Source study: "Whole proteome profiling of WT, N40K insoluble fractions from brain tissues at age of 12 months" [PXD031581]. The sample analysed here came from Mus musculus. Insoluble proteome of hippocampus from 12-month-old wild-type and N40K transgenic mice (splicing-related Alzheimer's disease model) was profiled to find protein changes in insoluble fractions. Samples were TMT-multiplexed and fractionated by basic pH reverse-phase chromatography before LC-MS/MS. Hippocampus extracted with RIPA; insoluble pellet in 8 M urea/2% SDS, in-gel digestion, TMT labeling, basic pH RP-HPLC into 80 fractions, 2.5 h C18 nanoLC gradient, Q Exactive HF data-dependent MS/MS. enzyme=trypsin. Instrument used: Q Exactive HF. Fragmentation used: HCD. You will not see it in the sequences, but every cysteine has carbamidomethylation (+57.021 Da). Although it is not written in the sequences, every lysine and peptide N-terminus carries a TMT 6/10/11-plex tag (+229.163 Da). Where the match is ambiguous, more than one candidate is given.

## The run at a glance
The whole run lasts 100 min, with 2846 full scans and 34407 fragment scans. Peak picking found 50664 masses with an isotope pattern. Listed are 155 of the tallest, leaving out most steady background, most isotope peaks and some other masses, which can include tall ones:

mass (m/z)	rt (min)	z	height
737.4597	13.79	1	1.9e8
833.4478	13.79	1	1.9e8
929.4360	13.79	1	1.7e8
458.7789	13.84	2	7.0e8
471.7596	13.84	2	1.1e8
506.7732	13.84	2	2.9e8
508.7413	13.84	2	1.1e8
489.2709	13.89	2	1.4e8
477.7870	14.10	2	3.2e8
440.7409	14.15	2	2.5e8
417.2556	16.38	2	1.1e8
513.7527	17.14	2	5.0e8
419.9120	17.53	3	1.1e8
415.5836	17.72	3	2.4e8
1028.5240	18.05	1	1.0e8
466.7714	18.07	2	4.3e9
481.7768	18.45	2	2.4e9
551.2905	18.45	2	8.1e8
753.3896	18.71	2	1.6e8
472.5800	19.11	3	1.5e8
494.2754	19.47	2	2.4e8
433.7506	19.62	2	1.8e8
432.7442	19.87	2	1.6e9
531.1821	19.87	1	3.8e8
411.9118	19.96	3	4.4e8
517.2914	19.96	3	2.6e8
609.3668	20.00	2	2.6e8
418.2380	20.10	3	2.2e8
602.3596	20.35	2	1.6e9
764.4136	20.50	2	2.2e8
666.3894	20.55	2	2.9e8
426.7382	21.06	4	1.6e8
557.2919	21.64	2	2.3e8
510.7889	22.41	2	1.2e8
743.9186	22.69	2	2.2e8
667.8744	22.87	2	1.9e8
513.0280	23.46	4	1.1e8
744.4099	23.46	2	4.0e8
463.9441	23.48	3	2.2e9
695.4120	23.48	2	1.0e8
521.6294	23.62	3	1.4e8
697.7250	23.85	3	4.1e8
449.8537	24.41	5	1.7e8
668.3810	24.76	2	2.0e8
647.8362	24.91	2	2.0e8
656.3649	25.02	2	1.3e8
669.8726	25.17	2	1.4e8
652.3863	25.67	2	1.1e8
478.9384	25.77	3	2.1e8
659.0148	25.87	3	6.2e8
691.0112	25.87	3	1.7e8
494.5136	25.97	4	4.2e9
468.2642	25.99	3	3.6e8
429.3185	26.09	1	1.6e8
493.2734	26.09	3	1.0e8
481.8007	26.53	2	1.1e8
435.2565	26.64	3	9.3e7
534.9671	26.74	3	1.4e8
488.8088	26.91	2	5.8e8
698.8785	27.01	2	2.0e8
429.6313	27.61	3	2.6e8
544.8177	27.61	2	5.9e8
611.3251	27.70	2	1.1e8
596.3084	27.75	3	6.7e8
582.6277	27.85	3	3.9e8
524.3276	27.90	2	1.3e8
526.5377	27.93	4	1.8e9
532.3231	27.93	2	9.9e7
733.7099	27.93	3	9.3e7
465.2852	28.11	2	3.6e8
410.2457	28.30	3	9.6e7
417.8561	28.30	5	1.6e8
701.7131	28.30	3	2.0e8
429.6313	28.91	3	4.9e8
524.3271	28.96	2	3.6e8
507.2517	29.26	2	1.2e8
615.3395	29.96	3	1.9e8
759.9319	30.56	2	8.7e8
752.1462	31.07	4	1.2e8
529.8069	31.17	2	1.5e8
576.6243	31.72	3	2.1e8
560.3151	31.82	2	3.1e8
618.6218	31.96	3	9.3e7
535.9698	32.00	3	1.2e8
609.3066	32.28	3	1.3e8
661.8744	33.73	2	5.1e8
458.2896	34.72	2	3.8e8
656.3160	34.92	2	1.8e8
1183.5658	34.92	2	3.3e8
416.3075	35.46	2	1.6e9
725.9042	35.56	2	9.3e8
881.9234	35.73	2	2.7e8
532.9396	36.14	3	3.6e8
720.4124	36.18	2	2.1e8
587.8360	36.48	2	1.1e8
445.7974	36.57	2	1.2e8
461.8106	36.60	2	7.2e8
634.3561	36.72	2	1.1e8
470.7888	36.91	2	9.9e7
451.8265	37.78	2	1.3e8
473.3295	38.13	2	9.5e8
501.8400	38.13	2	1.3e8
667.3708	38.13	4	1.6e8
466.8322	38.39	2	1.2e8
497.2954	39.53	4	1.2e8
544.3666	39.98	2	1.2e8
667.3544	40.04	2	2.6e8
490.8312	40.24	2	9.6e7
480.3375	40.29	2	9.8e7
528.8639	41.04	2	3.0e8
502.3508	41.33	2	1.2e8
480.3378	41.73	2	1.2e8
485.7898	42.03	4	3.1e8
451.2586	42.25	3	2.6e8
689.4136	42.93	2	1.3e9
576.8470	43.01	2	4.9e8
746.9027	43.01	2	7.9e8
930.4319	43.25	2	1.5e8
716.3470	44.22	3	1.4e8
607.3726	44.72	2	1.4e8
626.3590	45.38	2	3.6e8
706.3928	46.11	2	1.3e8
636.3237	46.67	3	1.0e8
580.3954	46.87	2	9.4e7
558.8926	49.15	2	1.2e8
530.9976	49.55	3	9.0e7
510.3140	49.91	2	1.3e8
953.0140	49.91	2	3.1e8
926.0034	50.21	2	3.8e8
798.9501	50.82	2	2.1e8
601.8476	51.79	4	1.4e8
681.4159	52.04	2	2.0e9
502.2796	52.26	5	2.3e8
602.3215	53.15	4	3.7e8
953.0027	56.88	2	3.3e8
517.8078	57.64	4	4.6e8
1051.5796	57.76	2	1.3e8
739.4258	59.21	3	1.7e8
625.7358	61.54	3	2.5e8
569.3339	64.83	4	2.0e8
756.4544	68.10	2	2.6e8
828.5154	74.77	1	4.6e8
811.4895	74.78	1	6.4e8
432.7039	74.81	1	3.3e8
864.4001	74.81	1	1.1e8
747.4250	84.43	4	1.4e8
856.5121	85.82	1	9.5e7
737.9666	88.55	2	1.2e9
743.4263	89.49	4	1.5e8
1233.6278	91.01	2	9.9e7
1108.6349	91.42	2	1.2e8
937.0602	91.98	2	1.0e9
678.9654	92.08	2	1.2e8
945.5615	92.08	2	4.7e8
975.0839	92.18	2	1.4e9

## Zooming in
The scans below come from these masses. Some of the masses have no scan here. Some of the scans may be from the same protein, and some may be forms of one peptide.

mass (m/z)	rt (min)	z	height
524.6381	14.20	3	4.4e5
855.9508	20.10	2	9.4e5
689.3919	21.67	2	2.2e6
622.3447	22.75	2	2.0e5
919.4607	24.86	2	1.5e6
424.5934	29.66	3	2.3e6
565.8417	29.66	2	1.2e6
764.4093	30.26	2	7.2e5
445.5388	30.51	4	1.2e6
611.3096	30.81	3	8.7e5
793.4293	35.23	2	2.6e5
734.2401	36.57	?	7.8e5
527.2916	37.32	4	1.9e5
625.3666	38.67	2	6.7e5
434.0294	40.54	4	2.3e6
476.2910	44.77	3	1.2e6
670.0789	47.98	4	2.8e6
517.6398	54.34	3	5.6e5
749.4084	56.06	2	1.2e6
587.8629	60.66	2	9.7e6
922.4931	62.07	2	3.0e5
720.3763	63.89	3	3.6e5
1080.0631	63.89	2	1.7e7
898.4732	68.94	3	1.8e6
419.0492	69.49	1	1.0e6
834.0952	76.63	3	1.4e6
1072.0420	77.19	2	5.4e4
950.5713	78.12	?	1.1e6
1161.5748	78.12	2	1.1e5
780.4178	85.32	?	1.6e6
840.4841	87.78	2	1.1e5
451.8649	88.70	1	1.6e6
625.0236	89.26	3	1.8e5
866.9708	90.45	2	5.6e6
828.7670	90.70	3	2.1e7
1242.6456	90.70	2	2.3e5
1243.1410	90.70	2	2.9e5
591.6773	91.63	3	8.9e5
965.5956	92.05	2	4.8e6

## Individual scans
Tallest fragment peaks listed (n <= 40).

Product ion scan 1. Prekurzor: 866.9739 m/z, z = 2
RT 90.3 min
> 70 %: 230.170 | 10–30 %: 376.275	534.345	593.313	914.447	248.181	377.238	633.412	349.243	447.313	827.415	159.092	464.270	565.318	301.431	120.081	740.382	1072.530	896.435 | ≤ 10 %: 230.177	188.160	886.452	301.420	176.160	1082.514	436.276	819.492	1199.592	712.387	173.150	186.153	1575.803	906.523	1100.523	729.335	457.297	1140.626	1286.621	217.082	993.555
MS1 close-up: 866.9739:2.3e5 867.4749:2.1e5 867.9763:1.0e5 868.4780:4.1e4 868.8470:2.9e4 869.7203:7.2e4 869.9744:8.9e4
Match: FSEFSSWVSAK
Certainty: 0.99
Runners-up: none in contention
Peak labels:
m/z 376.28: y1
m/z 447.31: y2
m/z 534.35: y3
m/z 633.41: y4
m/z 819.49: y5
m/z 906.52: y6
m/z 993.56: y7
m/z 1140.63: y8
m/z 377.24: b1
m/z 464.27: b2
m/z 593.31: b3
m/z 740.38: b4
m/z 827.42: b5
m/z 914.45: b6
m/z 1100.52: b7
m/z 1199.59: b8
m/z 1286.62: b9
m/z 896.44: b6-H2O
m/z 1082.51: b7-H2O
m/z 349.24: a1
m/z 436.28: a2
m/z 565.32: a3
m/z 712.39: a4
m/z 886.45: a6
m/z 1072.53: a7
m/z 217.08: int SE
m/z 120.08: F immonium
m/z 159.09: W immonium
m/z 230.17: cleaved tag

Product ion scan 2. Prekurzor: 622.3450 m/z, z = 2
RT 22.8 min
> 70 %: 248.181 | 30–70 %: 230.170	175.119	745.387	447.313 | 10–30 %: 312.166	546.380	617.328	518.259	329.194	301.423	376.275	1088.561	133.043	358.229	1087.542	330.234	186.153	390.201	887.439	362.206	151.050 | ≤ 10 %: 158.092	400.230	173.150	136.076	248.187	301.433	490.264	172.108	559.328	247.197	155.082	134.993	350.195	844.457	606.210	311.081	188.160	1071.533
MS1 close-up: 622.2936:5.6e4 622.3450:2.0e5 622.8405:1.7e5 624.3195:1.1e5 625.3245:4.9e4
Match: CQVQVAPGR
Certainty: 0.99
Runners-up: none in contention
Peak labels:
m/z 175.12: y1
m/z 329.19: y3
m/z 400.23: y4
m/z 390.20: b1
m/z 518.26: b2
m/z 617.33: b3
m/z 745.39: b4
m/z 844.46: b5
m/z 158.09: y1-NH3
m/z 312.17: y3-NH3
m/z 362.21: a1
m/z 490.26: a2
m/z 133.04: C(cam) immonium
m/z 230.17: cleaved tag

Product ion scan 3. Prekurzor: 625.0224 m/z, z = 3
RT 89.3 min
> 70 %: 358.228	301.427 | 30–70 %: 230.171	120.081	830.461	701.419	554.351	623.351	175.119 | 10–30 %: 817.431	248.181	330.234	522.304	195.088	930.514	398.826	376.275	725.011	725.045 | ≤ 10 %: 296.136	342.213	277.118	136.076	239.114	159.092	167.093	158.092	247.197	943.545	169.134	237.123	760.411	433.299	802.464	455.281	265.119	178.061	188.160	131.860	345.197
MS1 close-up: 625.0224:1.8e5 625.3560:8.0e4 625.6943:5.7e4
Match: QPVFELLGHTYAIR
Certainty: 0.99
Runners-up: none in contention
Peak labels:
m/z 175.12: y1
m/z 522.30: y4
m/z 623.35: y5
m/z 760.41: y6
m/z 817.43: y7
m/z 930.51: y8
m/z 358.23: b1
m/z 455.28: b2
m/z 554.35: b3
m/z 701.42: b4
m/z 830.46: b5
m/z 943.55: b6
m/z 158.09: y1-NH3
m/z 342.21: y3-NH3
m/z 330.23: a1
m/z 802.46: a5
m/z 167.09: int GH-CO
m/z 195.09: int GH
m/z 237.12: int TY-CO
m/z 239.11: int HT
m/z 265.12: int TY
m/z 277.12: int FE
m/z 296.14: int GHT
m/z 120.08: F immonium
m/z 136.08: Y immonium
m/z 230.17: cleaved tag

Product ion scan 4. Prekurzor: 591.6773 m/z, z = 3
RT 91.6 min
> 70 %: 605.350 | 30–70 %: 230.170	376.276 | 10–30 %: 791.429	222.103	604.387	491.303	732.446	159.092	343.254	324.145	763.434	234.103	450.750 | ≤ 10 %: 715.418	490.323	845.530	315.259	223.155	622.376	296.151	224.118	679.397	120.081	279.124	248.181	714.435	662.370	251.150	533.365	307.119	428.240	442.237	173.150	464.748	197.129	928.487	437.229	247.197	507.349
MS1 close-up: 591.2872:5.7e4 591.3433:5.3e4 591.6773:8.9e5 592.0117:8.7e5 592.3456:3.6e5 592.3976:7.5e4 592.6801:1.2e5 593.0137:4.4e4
Match: LFDWHIQLDK
Certainty: 0.99
Runners-up: none in contention
Peak labels:
m/z 376.28: y1
m/z 491.30: y2
m/z 604.39: y3
m/z 732.45: y4
m/z 845.53: y5
m/z 343.25: b1
m/z 490.32: b2
m/z 605.35: b3
m/z 791.43: b4
m/z 928.49: b5
m/z 464.75: b5++
m/z 714.44: y4-H2O
m/z 715.42: y4-NH3
m/z 315.26: a1
m/z 763.43: a4
m/z 223.16: int HI-CO
m/z 251.15: int HI
m/z 296.15: int WH-CO
m/z 324.15: int WH
m/z 437.23: int WHI
m/z 120.08: F immonium
m/z 159.09: W immonium
m/z 230.17: cleaved tag

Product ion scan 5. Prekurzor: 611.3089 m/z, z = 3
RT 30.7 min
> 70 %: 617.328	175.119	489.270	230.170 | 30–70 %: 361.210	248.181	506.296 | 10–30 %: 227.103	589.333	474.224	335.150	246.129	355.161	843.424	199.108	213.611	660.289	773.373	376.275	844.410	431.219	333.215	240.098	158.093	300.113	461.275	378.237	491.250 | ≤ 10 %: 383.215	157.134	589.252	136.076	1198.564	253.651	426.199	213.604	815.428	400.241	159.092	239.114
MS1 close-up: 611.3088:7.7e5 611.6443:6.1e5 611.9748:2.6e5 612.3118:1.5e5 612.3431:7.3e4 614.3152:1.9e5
Match: MQQPEQALADCRR
Certainty: 0.99
Runners-up: none in contention
Peak labels:
m/z 175.12: y1
m/z 491.25: y3
m/z 246.13: y3++
m/z 431.22: y7++
m/z 361.21: b1
m/z 489.27: b2
m/z 617.33: b3
m/z 843.42: b5
m/z 158.09: y1-NH3
m/z 474.22: y3-NH3
m/z 589.25: y4-NH3
m/z 660.29: y5-NH3
m/z 773.37: y6-NH3
m/z 844.41: y7-NH3
m/z 1198.56: y10-NH3
m/z 333.22: a1
m/z 461.28: a2
m/z 589.33: a3
m/z 815.43: a5
m/z 199.11: int PE-CO
m/z 227.10: int PE
m/z 355.16: int QPE
m/z 426.20: int PEQA
m/z 230.17: cleaved tag

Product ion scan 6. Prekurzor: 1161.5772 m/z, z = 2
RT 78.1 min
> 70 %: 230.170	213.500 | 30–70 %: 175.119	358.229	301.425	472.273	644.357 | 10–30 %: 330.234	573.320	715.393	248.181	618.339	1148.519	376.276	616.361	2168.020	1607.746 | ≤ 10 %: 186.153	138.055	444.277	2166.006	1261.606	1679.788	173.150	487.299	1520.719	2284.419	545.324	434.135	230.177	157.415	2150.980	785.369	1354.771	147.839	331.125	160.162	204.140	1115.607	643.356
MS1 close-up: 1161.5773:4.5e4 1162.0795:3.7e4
Match: QNTAASGCELLNSEMQALR
Certainty: 0.99
Runners-up: none in contention
Peak labels:
m/z 175.12: y1
m/z 487.30: y4
m/z 618.34: y5
m/z 1520.72: y13
m/z 1607.75: y14
m/z 358.23: b1
m/z 472.27: b2
m/z 573.32: b3
m/z 644.36: b4
m/z 715.39: b5
m/z 1148.52: b9
m/z 1261.61: b10
m/z 330.23: a1
m/z 444.28: a2
m/z 545.32: a3
m/z 616.36: a4
m/z 331.13: int NSE
m/z 434.14: int SGCE
m/z 230.17: cleaved tag

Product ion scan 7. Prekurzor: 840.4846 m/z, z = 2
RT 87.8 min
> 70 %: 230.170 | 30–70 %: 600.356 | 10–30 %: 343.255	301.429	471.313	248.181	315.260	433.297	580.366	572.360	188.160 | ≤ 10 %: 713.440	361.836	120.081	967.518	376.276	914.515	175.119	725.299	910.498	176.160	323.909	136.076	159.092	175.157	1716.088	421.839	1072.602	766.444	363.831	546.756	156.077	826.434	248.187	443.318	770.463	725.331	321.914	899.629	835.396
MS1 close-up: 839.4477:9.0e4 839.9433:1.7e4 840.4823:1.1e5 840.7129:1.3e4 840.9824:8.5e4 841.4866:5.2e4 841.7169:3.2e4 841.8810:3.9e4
Match: IQEIGSGWFGK
Certainty: 0.50
Runners-up: LQEIGSGWFGK - 0.50
I/L variants: identical fragment masses.
Peak labels, taking the likeliest candidate:
m/z 376.28: y1
m/z 433.30: y2
m/z 580.37: y3
m/z 766.44: y4
m/z 910.50: y6
m/z 967.52: y7
m/z 343.26: b1
m/z 471.31: b2
m/z 600.36: b3
m/z 713.44: b4
m/z 770.46: b5
m/z 914.52: b7
m/z 315.26: a1
m/z 443.32: a2
m/z 572.36: a3
m/z 120.08: F immonium
m/z 159.09: W immonium
m/z 230.17: cleaved tag

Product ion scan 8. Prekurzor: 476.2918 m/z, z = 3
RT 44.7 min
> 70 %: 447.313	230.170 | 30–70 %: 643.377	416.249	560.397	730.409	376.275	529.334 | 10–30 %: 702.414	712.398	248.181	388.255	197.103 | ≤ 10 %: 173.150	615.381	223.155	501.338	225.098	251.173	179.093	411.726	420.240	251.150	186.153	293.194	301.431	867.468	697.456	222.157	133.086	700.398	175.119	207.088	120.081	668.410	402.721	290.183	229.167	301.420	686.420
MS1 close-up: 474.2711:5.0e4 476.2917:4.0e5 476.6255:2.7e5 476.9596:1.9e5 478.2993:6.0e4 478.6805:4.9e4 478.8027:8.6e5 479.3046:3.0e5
Match: WINSHLAK
Certainty: 0.99
Runners-up: none in contention
Peak labels:
m/z 376.28: y1
m/z 447.31: y2
m/z 560.40: y3
m/z 697.46: y4
m/z 416.25: b1
m/z 529.33: b2
m/z 643.38: b3
m/z 730.41: b4
m/z 867.47: b5
m/z 712.40: b4-H2O
m/z 388.26: a1
m/z 501.34: a2
m/z 615.38: a3
m/z 702.41: a4
m/z 197.10: int SH-CO
m/z 207.09: int SH-H2O
m/z 223.16: int HL-CO
m/z 225.10: int SH
m/z 251.15: int HL
m/z 230.17: cleaved tag

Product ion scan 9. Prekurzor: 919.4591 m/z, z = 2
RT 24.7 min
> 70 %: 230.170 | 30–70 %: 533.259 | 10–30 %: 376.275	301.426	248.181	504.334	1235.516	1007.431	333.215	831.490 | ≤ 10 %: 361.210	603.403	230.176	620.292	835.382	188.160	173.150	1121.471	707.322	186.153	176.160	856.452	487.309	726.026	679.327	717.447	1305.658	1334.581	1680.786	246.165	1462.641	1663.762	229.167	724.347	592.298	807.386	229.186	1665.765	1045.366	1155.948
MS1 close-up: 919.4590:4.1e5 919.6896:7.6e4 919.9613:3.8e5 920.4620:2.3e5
Match: MGDSSQGDNNVQK
Certainty: 0.99
Runners-up: none in contention
Peak labels:
m/z 376.28: y1
m/z 504.33: y2
m/z 603.40: y3
m/z 717.45: y4
m/z 831.49: y5
m/z 1305.66: y10
m/z 361.21: b1
m/z 533.26: b3
m/z 620.29: b4
m/z 707.32: b5
m/z 835.38: b6
m/z 1007.43: b8
m/z 1121.47: b9
m/z 1235.52: b10
m/z 1334.58: b11
m/z 1462.64: b12
m/z 487.31: y2-NH3
m/z 333.22: a1
m/z 592.30: a4
m/z 679.33: a5
m/z 807.39: a6
m/z 230.17: cleaved tag

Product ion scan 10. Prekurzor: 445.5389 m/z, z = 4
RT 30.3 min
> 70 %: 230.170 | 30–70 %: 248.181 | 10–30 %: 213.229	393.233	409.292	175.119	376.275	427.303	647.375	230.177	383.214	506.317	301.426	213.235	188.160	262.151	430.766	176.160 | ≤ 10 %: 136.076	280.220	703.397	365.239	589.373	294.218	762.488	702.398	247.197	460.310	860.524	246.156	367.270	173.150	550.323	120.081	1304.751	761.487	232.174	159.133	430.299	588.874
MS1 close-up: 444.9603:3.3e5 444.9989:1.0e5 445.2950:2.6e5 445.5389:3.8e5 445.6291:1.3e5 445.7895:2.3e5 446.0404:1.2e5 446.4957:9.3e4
Match: KTGDWKK
Certainty: 0.90
Runners-up: none in contention
Peak labels:
m/z 376.28: y1
m/z 367.27: y2++
m/z 460.31: y3++
m/z 294.22: b1++
m/z 860.52: b4
m/z 430.77: b4++
m/z 230.17: cleaved tag

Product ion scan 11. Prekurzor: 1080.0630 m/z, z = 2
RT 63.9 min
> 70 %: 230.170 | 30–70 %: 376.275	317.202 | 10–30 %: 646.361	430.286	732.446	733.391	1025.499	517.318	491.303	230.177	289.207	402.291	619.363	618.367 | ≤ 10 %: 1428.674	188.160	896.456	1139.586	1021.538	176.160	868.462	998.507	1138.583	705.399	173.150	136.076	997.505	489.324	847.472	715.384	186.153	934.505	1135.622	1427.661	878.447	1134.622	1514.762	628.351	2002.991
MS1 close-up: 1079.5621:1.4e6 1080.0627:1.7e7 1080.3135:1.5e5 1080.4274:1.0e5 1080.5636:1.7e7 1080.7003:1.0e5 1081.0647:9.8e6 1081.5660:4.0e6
Match: SLSESYELSSDLQDK
Certainty: 0.99
Runners-up: none in contention
Peak labels:
m/z 376.28: y1
m/z 491.30: y2
m/z 619.36: y3
m/z 732.45: y4
m/z 847.47: y5
m/z 934.51: y6
m/z 1021.54: y7
m/z 1134.62: y8
m/z 317.20: b1
m/z 430.29: b2
m/z 517.32: b3
m/z 646.36: b4
m/z 733.39: b5
m/z 896.46: b6
m/z 1025.50: b7
m/z 1138.58: b8
m/z 628.35: b4-H2O
m/z 715.38: b5-H2O
m/z 878.45: b6-H2O
m/z 289.21: a1
m/z 402.29: a2
m/z 489.32: a3
m/z 618.37: a4
m/z 705.40: a5
m/z 868.46: a6
m/z 997.51: a7
m/z 136.08: Y immonium
m/z 230.17: cleaved tag
m/z 998.51: a7 iso1
m/z 1135.62: y8 iso1
m/z 1139.59: b8 iso1

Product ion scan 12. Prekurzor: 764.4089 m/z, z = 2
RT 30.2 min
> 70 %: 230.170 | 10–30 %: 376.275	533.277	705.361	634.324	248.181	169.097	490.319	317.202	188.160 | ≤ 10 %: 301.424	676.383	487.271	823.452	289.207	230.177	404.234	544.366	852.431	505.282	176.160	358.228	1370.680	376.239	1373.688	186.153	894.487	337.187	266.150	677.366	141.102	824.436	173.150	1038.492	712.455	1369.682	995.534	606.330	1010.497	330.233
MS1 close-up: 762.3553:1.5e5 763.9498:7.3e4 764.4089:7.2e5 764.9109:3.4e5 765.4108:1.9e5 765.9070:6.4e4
Match: SSETAFGENK
Certainty: 0.99
Runners-up: none in contention
Peak labels:
m/z 376.28: y1
m/z 490.32: y2
m/z 676.38: y4
m/z 823.45: y5
m/z 894.49: y6
m/z 995.53: y7
m/z 317.20: b1
m/z 404.23: b2
m/z 533.28: b3
m/z 634.32: b4
m/z 705.36: b5
m/z 852.43: b6
m/z 1038.49: b8
m/z 289.21: a1
m/z 376.24: a2
m/z 505.28: a3
m/z 606.33: a4
m/z 677.37: a5
m/z 824.44: a6
m/z 1010.50: a8
m/z 230.17: cleaved tag

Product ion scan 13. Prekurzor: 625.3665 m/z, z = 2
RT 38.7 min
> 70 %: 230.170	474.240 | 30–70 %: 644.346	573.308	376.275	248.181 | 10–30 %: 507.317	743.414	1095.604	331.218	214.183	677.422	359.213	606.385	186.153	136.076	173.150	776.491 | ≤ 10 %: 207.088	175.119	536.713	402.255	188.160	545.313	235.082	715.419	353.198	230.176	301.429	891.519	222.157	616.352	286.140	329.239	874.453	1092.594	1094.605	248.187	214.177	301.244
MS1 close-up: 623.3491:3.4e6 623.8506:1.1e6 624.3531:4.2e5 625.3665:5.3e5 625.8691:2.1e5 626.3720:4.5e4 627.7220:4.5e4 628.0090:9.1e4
Match: EDVAVMK
Certainty: 0.99
Runners-up: none in contention
Peak labels:
m/z 376.28: y1
m/z 507.32: y2
m/z 606.39: y3
m/z 677.42: y4
m/z 776.49: y5
m/z 891.52: y6
m/z 359.21: b1
m/z 474.24: b2
m/z 573.31: b3
m/z 644.35: b4
m/z 743.41: b5
m/z 874.45: b6
m/z 331.22: a1
m/z 545.31: a3
m/z 616.35: a4
m/z 715.42: a5
m/z 286.14: int DVA
m/z 230.17: cleaved tag

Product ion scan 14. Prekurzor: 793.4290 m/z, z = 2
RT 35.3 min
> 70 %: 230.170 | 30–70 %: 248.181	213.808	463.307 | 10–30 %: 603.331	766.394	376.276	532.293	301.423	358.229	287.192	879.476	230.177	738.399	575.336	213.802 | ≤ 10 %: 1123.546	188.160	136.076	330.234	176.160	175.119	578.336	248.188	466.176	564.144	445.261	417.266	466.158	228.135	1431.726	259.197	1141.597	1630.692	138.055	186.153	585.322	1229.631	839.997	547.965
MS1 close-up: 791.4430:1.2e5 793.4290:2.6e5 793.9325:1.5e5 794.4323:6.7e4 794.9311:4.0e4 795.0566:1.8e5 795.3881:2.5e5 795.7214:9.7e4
Match: GASSAYLEN(+0.98)SK
Certainty: 0.99
Runners-up: none in contention
Peak labels:
m/z 376.28: y1
m/z 463.31: y2
m/z 578.34: y3
m/z 1141.60: y8
m/z 287.19: b1
m/z 358.23: b2
m/z 445.26: b3
m/z 532.29: b4
m/z 603.33: b5
m/z 766.39: b6
m/z 879.48: b7
m/z 1123.55: b9
m/z 585.32: b5-H2O
m/z 259.20: a1
m/z 330.23: a2
m/z 417.27: a3
m/z 575.34: a5
m/z 738.40: a6
m/z 136.08: Y immonium
m/z 230.17: cleaved tag

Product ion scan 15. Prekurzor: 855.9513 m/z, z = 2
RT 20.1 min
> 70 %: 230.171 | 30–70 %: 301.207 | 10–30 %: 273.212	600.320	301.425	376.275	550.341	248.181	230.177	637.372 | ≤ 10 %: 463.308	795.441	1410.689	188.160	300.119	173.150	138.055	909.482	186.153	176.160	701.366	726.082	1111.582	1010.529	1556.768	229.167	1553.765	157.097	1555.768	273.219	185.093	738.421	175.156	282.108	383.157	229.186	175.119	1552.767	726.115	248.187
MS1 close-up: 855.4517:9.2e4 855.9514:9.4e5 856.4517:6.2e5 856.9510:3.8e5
Match: APSDTTNGTSSSK
Certainty: 0.99
Runners-up: none in contention
Peak labels:
m/z 376.28: y1
m/z 463.31: y2
m/z 550.34: y3
m/z 637.37: y4
m/z 738.42: y5
m/z 795.44: y6
m/z 909.48: y7
m/z 1010.53: y8
m/z 1111.58: y9
m/z 1410.69: y12
m/z 301.21: b1
m/z 600.32: b4
m/z 701.37: b5
m/z 273.21: a1
m/z 157.10: int PS-CO
m/z 185.09: int PS
m/z 282.11: int PSD-H2O
m/z 300.12: int PSD
m/z 230.17: cleaved tag

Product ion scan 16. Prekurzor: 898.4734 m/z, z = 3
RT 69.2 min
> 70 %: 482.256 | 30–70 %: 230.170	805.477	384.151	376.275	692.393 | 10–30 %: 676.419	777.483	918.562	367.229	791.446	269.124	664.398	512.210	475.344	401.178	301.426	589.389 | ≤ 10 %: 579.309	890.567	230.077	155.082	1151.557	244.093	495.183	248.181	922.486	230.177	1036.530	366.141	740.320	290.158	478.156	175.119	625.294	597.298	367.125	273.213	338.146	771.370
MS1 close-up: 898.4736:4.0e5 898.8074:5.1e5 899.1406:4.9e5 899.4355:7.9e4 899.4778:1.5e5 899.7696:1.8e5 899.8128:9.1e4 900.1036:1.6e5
Match: HDPLLIPGNDQIDNMDSNVK
Certainty: 0.99
Runners-up: none in contention
Peak labels:
m/z 376.28: y1
m/z 475.34: y2
m/z 589.39: y3
m/z 676.42: y4
m/z 791.45: y5
m/z 922.49: y6
m/z 1036.53: y7
m/z 1151.56: y8
m/z 367.23: b1
m/z 482.26: b2
m/z 579.31: b3
m/z 290.16: b3++
m/z 692.39: b4
m/z 805.48: b5
m/z 918.56: b6
m/z 664.40: a4
m/z 777.48: a5
m/z 890.57: a6
m/z 155.08: int PG
m/z 230.08: int ND
m/z 244.09: int DQ
m/z 269.12: int PGN
m/z 384.15: int PGND
m/z 512.21: int PGNDQ
m/z 625.29: int PGNDQI
m/z 230.17: cleaved tag

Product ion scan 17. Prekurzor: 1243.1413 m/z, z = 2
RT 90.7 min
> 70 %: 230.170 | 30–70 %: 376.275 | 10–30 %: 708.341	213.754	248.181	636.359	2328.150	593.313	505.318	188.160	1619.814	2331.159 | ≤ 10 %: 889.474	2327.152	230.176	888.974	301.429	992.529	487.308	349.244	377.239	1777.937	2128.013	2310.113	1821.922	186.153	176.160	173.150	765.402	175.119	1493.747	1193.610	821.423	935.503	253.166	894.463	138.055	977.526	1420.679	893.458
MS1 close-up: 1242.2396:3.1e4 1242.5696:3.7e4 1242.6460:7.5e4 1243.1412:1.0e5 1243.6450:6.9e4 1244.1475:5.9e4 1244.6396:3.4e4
Match: FTDDLRESVAEVQEMEK at M+1
Certainty: 0.99
Runners-up: none in contention
Peak labels:
m/z 376.28: y1
m/z 505.32: y2
m/z 636.36: y3
m/z 765.40: y4
m/z 893.46: y5
m/z 992.53: y6
m/z 888.97: y13++
m/z 377.24: b1
m/z 593.31: b3
m/z 708.34: b4
m/z 821.42: b5
m/z 977.53: b6
m/z 1193.61: b8
m/z 487.31: y2-H2O
m/z 349.24: a1
m/z 230.17: cleaved tag
m/z 889.47: y13++ iso1
m/z 894.46: y5 iso1

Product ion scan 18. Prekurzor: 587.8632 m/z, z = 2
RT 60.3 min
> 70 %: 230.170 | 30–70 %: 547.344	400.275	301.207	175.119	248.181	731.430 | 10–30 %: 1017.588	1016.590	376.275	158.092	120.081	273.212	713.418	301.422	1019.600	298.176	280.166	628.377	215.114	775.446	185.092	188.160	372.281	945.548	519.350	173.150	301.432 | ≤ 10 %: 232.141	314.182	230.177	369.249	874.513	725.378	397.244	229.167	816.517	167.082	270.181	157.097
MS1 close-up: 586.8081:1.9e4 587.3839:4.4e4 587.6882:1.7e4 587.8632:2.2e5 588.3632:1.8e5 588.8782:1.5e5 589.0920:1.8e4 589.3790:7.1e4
Match: unidentified

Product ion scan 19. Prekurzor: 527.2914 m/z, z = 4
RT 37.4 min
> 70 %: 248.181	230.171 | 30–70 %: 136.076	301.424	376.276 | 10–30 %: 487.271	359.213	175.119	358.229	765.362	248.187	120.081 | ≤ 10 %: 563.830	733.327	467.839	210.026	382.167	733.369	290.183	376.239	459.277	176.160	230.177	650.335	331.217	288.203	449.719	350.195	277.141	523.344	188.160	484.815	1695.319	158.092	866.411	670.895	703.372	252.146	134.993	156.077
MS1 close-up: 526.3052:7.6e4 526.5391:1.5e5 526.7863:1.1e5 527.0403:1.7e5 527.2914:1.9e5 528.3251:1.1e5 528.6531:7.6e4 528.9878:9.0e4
Match: EQYDTIHRLETNK at M+1
Certainty: 0.99
Runners-up: none in contention
Peak labels:
m/z 376.28: y1
m/z 563.83: y7++
m/z 670.90: y9++
m/z 359.21: b1
m/z 487.27: b2
m/z 650.34: b3
m/z 765.36: b4
m/z 866.41: b5
m/z 331.22: a1
m/z 459.28: a2
m/z 136.08: Y immonium
m/z 230.17: cleaved tag

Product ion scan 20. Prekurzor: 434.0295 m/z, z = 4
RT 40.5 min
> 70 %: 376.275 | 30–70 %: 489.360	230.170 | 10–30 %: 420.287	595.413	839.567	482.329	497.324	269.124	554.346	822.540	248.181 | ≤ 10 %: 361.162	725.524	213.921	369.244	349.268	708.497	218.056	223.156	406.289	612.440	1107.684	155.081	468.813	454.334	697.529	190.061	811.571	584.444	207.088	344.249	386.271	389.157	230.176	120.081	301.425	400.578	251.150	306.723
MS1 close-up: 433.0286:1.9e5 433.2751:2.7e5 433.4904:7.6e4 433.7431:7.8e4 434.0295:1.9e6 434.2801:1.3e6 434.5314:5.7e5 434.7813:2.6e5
Match: RILINPGNHLK
Certainty: 0.99
Runners-up: none in contention
Peak labels:
m/z 376.28: y1
m/z 489.36: y2
m/z 386.27: b1
m/z 612.44: b3
m/z 306.72: b3++
m/z 725.52: b4
m/z 839.57: b5
m/z 420.29: b5++
m/z 468.81: b6++
m/z 497.32: b7++
m/z 1107.68: b8
m/z 554.35: b8++
m/z 482.33: b2-NH3
m/z 595.41: b3-NH3
m/z 708.50: b4-NH3
m/z 822.54: b5-NH3
m/z 584.44: a3
m/z 697.53: a4
m/z 811.57: a5
m/z 155.08: int PG
m/z 223.16: int HL-CO
m/z 251.15: int HL
m/z 269.12: int NPG
m/z 230.17: cleaved tag

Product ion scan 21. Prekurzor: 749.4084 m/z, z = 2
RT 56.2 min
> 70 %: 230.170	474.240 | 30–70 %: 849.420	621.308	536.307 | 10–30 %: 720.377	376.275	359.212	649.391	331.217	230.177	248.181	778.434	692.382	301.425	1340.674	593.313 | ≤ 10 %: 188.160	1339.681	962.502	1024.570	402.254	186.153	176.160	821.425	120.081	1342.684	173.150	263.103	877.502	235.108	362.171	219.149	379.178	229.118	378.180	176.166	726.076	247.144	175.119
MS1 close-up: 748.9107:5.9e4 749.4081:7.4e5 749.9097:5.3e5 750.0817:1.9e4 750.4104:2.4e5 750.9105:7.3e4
Match: EDFVEICK
Certainty: 0.99
Runners-up: none in contention
Peak labels:
m/z 376.28: y1
m/z 536.31: y2
m/z 649.39: y3
m/z 778.43: y4
m/z 877.50: y5
m/z 1024.57: y6
m/z 359.21: b1
m/z 474.24: b2
m/z 621.31: b3
m/z 720.38: b4
m/z 849.42: b5
m/z 962.50: b6
m/z 331.22: a1
m/z 593.31: a3
m/z 692.38: a4
m/z 821.43: a5
m/z 219.15: int FV-CO
m/z 229.12: int VE
m/z 235.11: int DF-CO
m/z 247.14: int FV
m/z 263.10: int DF
m/z 362.17: int DFV
m/z 120.08: F immonium
m/z 230.17: cleaved tag

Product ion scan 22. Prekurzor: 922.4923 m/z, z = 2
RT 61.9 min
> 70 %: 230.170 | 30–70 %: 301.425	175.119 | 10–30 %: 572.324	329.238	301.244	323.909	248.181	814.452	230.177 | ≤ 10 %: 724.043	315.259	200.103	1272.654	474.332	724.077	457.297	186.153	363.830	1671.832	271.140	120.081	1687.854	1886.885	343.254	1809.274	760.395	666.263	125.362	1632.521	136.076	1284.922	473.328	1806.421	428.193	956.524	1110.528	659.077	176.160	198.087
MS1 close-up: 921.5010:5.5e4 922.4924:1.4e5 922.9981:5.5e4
Match: VQDLEAAQALAQSDR
Certainty: 0.99
Runners-up: none in contention
Peak labels:
m/z 175.12: y1
m/z 760.40: y7
m/z 1272.65: y12
m/z 329.24: b1
m/z 457.30: b2
m/z 572.32: b3
m/z 814.45: b5
m/z 956.52: b7
m/z 301.24: a1
m/z 271.14: int AAQ
m/z 230.17: cleaved tag

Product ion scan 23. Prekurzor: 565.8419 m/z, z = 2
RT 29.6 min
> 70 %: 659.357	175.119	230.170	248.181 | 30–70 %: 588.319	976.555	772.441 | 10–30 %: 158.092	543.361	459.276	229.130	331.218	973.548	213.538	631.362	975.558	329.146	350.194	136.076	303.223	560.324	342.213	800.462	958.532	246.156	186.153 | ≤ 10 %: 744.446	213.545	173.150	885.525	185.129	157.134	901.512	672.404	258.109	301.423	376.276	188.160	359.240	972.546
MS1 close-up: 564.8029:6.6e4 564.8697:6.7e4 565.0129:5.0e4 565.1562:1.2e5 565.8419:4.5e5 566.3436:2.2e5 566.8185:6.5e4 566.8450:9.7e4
Match: TQEAILAR
Certainty: 0.99
Runners-up: none in contention
Peak labels:
m/z 175.12: y1
m/z 246.16: y2
m/z 359.24: y3
m/z 543.36: y5
m/z 672.40: y6
m/z 800.46: y7
m/z 331.22: b1
m/z 459.28: b2
m/z 588.32: b3
m/z 659.36: b4
m/z 772.44: b5
m/z 885.53: b6
m/z 158.09: y1-NH3
m/z 229.13: y2-NH3
m/z 342.21: y3-NH3
m/z 303.22: a1
m/z 560.32: a3
m/z 631.36: a4
m/z 744.45: a5
m/z 157.13: int AI-CO
m/z 185.13: int AI
m/z 258.11: int QE
m/z 329.15: int QEA
m/z 230.17: cleaved tag

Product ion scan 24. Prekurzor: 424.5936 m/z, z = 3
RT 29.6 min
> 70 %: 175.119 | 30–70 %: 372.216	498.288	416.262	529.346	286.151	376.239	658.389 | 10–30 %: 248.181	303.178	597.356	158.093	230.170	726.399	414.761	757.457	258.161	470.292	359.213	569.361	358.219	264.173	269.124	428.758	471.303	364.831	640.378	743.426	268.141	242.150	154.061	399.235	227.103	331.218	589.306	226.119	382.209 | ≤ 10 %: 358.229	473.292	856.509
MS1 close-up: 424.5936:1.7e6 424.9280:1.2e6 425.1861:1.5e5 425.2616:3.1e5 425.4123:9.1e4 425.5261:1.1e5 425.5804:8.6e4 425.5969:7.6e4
Match: ERVELLQR
Certainty: 0.99
Runners-up: none in contention
Peak labels:
m/z 175.12: y1
m/z 303.18: y2
m/z 416.26: y3
m/z 529.35: y4
m/z 658.39: y5
m/z 757.46: y6
m/z 359.21: b1
m/z 258.16: b2++
m/z 743.43: b4
m/z 372.22: b4++
m/z 856.51: b5
m/z 428.76: b5++
m/z 158.09: y1-NH3
m/z 286.15: y2-NH3
m/z 399.24: y3-NH3
m/z 640.38: y5-H2O
m/z 498.29: b2-NH3
m/z 597.36: b3-NH3
m/z 726.40: b4-NH3
m/z 331.22: a1
m/z 242.15: int LQ
m/z 230.17: cleaved tag

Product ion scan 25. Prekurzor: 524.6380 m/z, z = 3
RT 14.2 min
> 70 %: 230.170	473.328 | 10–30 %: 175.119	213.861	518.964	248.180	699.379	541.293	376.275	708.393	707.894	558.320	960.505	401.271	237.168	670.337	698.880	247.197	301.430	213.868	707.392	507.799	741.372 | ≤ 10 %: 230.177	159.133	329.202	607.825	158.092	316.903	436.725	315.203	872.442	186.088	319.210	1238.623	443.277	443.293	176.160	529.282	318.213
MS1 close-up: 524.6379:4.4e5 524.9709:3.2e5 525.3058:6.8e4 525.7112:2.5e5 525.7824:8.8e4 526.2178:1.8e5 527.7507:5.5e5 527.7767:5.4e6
Match: GRDEANARPK
Certainty: 0.99
Runners-up: none in contention
Peak labels:
m/z 376.28: y1
m/z 473.33: y2
m/z 237.17: y2++
m/z 443.28: y6++
m/z 507.80: y7++
m/z 443.29: b2
m/z 558.32: b3
m/z 872.44: b6
m/z 436.73: b6++
m/z 541.29: b3-NH3
m/z 670.34: b4-NH3
m/z 741.37: b5-NH3
m/z 518.96: parent-NH3+++
m/z 230.17: cleaved tag

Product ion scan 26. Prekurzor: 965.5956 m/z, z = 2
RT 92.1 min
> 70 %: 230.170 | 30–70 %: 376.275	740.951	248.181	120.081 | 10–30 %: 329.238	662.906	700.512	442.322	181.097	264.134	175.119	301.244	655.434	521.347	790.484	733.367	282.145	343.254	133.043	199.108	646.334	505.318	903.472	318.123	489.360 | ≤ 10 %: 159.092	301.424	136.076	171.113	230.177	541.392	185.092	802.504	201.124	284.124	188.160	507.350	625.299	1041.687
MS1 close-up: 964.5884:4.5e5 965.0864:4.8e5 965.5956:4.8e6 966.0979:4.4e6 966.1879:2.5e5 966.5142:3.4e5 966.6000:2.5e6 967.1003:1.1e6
Match: VIVNFAPTIQEIK
Certainty: 0.99
Runners-up: none in contention
Peak labels:
m/z 376.28: y1
m/z 489.36: y2
m/z 329.24: b1
m/z 442.32: b2
m/z 541.39: b3
m/z 655.43: b4
m/z 802.50: b5
m/z 301.24: a1
m/z 120.08: F immonium
m/z 230.17: cleaved tag

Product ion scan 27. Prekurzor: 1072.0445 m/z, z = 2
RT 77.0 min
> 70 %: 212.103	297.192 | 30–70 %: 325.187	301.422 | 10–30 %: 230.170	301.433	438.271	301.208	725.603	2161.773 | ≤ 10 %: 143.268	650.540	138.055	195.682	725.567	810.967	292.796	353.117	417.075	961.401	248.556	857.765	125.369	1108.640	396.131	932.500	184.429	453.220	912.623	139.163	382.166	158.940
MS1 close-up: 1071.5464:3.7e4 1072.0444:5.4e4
Match: no peptide assigned

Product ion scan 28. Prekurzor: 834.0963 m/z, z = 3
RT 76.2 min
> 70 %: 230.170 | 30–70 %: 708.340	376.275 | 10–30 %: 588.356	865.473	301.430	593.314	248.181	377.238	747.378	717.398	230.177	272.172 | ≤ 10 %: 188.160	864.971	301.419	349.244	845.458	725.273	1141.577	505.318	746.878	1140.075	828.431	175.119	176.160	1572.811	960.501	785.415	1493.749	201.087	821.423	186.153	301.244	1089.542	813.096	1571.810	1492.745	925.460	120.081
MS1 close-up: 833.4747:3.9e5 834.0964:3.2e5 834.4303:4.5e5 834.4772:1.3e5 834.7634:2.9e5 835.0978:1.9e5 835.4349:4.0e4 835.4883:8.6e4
Match: FTDDLRESVAEVQEM(+15.99)EK
Certainty: 0.90
Runners-up: none in contention
Peak labels:
m/z 376.28: y1
m/z 505.32: y2
m/z 377.24: b1
m/z 593.31: b3
m/z 708.34: b4
m/z 821.42: b5
m/z 1492.75: b11
m/z 746.88: b11++
m/z 588.36: y3-CH4SO
m/z 717.40: y4-CH4SO
m/z 845.46: y5-CH4SO
m/z 960.50: b6-NH3
m/z 1089.54: b7-NH3
m/z 349.24: a1
m/z 120.08: F immonium
m/z 230.17: cleaved tag
m/z 1493.75: b11 iso1

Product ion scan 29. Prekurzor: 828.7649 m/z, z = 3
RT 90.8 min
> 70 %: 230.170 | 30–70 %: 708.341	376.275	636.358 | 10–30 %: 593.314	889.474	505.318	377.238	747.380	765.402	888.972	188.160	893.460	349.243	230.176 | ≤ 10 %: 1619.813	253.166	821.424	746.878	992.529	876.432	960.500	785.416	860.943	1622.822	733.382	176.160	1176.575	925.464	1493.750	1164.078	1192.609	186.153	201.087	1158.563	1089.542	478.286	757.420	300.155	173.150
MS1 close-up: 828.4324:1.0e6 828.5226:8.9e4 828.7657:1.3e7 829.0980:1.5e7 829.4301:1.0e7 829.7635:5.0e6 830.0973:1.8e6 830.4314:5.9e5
Relative to scan 28, this peptide measures about 15.99 Da lighter. Recurring here: that scan's b1, b3, b4, b5, b11++, y1 and y2.
Match: FTDDLRESVAEVQEMEK
Certainty: 0.99
Runners-up: none in contention
Peak labels:
m/z 376.28: y1
m/z 505.32: y2
m/z 253.17: y2++
m/z 636.36: y3
m/z 765.40: y4
m/z 893.46: y5
m/z 992.53: y6
m/z 1192.61: y8
m/z 888.97: y13++
m/z 377.24: b1
m/z 478.29: b2
m/z 593.31: b3
m/z 708.34: b4
m/z 821.42: b5
m/z 746.88: b11++
m/z 876.43: y5-NH3
m/z 960.50: b6-NH3
m/z 1089.54: b7-NH3
m/z 1176.58: b8-NH3
m/z 349.24: a1
m/z 201.09: int AE
m/z 300.16: int VAE
m/z 230.17: cleaved tag
m/z 747.38: b11++ iso1
m/z 889.47: y13++ iso1

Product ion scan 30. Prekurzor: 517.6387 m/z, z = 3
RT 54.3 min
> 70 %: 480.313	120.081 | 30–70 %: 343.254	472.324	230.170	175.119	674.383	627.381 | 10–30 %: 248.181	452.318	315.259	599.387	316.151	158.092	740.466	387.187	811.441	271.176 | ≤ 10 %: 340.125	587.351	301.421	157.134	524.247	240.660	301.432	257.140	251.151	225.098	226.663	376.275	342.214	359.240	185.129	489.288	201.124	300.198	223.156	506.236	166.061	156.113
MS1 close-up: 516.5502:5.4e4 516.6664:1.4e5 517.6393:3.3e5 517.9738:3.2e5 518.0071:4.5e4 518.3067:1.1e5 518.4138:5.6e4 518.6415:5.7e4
Match: LHFLHSDLALR
Certainty: 0.99
Runners-up: none in contention
Peak labels:
m/z 175.12: y1
m/z 359.24: y3
m/z 472.32: y4
m/z 587.35: y5
m/z 674.38: y6
m/z 811.44: y7
m/z 343.25: b1
m/z 480.31: b2
m/z 240.66: b2++
m/z 627.38: b3
m/z 740.47: b4
m/z 158.09: y1-NH3
m/z 271.18: y2-NH3
m/z 342.21: y3-NH3
m/z 315.26: a1
m/z 452.32: a2
m/z 599.39: a3
m/z 157.13: int LA-CO
m/z 185.13: int LA
m/z 223.16: int LH-CO
m/z 225.10: int HS
m/z 251.15: int LH
m/z 316.15: int SDL
m/z 340.13: int HSD
m/z 387.19: int SDLA
m/z 120.08: F immonium
m/z 230.17: cleaved tag

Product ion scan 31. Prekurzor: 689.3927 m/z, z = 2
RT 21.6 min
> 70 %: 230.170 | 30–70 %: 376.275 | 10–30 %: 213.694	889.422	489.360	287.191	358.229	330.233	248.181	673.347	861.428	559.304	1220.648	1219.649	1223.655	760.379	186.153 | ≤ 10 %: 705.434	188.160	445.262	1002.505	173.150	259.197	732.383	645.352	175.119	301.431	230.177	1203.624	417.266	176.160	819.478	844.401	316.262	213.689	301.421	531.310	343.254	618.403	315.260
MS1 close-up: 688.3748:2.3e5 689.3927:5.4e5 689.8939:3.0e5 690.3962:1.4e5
Match: GASNNSEIK
Certainty: 0.99
Runners-up: none in contention
Peak labels:
m/z 376.28: y1
m/z 489.36: y2
m/z 618.40: y3
m/z 705.43: y4
m/z 819.48: y5
m/z 287.19: b1
m/z 358.23: b2
m/z 445.26: b3
m/z 559.30: b4
m/z 673.35: b5
m/z 760.38: b6
m/z 889.42: b7
m/z 1002.51: b8
m/z 259.20: a1
m/z 330.23: a2
m/z 417.27: a3
m/z 531.31: a4
m/z 645.35: a5
m/z 732.38: a6
m/z 861.43: a7
m/z 230.17: cleaved tag

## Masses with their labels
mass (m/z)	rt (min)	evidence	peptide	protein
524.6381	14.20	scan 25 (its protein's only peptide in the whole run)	GRDEANARPK	Gprasp2 (rests on one peptide)
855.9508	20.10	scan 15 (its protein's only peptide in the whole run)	APSDTTNGTSSSK	Mark4 (rests on one peptide)
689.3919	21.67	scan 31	GASNNSEIK	Ube3a
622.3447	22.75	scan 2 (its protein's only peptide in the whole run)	CQVQVAPGR	Loxl4 (rests on one peptide)
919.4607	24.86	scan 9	MGDSSQGDNNVQK	Ube3a
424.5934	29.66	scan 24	ERVELLQR	Syne1
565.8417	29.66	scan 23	TQEAILAR	Syne1
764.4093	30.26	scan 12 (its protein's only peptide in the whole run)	SSETAFGENK	Azi2 (rests on one peptide)
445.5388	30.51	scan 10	KTGDWKK	Syne1
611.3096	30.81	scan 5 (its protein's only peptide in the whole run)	MQQPEQALADCRR	Stub1 (rests on one peptide)
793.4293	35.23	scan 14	GASSAYLEN(+0.98)SK	Ube3a
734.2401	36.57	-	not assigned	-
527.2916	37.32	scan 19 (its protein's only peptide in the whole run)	EQYDTIHRLETNK at M+1	Cwc22 (rests on one peptide)
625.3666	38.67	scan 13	EDVAVMK	Syne1
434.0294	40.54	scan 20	RILINPGNHLK	Kcnma1
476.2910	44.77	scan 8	WINSHLAK	Syne1
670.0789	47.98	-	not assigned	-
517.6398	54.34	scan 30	LHFLHSDLALR	Lmtk2
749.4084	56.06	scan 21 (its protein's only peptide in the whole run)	EDFVEICK	Mmtag2 (rests on one peptide)
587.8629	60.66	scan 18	not assigned	-
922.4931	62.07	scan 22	VQDLEAAQALAQSDR	Myo5b
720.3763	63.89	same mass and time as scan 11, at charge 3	SLSESYELSSDLQDK	Iqsec1
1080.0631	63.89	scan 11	SLSESYELSSDLQDK	Iqsec1
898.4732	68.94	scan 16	HDPLLIPGNDQIDNMDSNVK	Kcnma1
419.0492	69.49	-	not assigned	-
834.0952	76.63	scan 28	FTDDLRESVAEVQEM(+15.99)EK	Iqsec1
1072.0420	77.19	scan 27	not assigned	-
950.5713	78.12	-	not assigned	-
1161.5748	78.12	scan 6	QNTAASGCELLNSEMQALR	Syne1
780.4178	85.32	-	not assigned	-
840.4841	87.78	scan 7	IQEIGSGWFGK (I or L uncertain)	Lmtk2 (or a close relative)
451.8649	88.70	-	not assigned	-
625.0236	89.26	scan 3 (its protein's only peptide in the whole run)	QPVFELLGHTYAIR	Pex7 (rests on one peptide)
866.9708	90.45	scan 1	FSEFSSWVSAK	Syne1
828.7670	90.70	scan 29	FTDDLRESVAEVQEMEK	Iqsec1
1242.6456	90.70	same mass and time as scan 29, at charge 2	FTDDLRESVAEVQEMEK	Iqsec1
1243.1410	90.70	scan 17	FTDDLRESVAEVQEMEK at M+1	Iqsec1
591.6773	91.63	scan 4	LFDWHIQLDK	Syne1
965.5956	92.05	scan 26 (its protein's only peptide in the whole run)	VIVNFAPTIQEIK	Negr1 (rests on one peptide)

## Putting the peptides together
- Scans 1, 4, 6, 8, 10, 13, 23 and 24: 8 peptides of Nesprin-1 (Syne1, Q6ZWR6). These scans cover residues 36-43, 396-405, 914-920, 1133-1143, 1728-1734, 2907-2925, 4664-4671 and 7755-7762 of its 8799 residues.
- Scans 7 and 30: 2 peptides of Serine/threonine-protein kinase LMTK2 (Lmtk2, Q3TYD6). These scans cover residues 139-149 and 258-268 of its 1471 residues. 1 of the peptides could also come from a close relative.
- Scans 9, 14 and 31: 3 peptides of Ubiquitin-protein ligase E3A (Ube3a, O08759). These scans cover residues 89-108 and 209-221 of its 870 residues.
- Scans 11, 17, 28 and 29: 2 peptides of IQ motif and SEC7 domain-containing protein 1 (Iqsec1, Q8R0S2). These scans cover residues 104-118 and 851-867 of its 961 residues.
- Scans 16 and 20: 2 peptides of Calcium-activated potassium channel subunit alpha-1 (Kcnma1, Q08460). These scans cover residues 647-657 and 734-753 of its 1209 residues.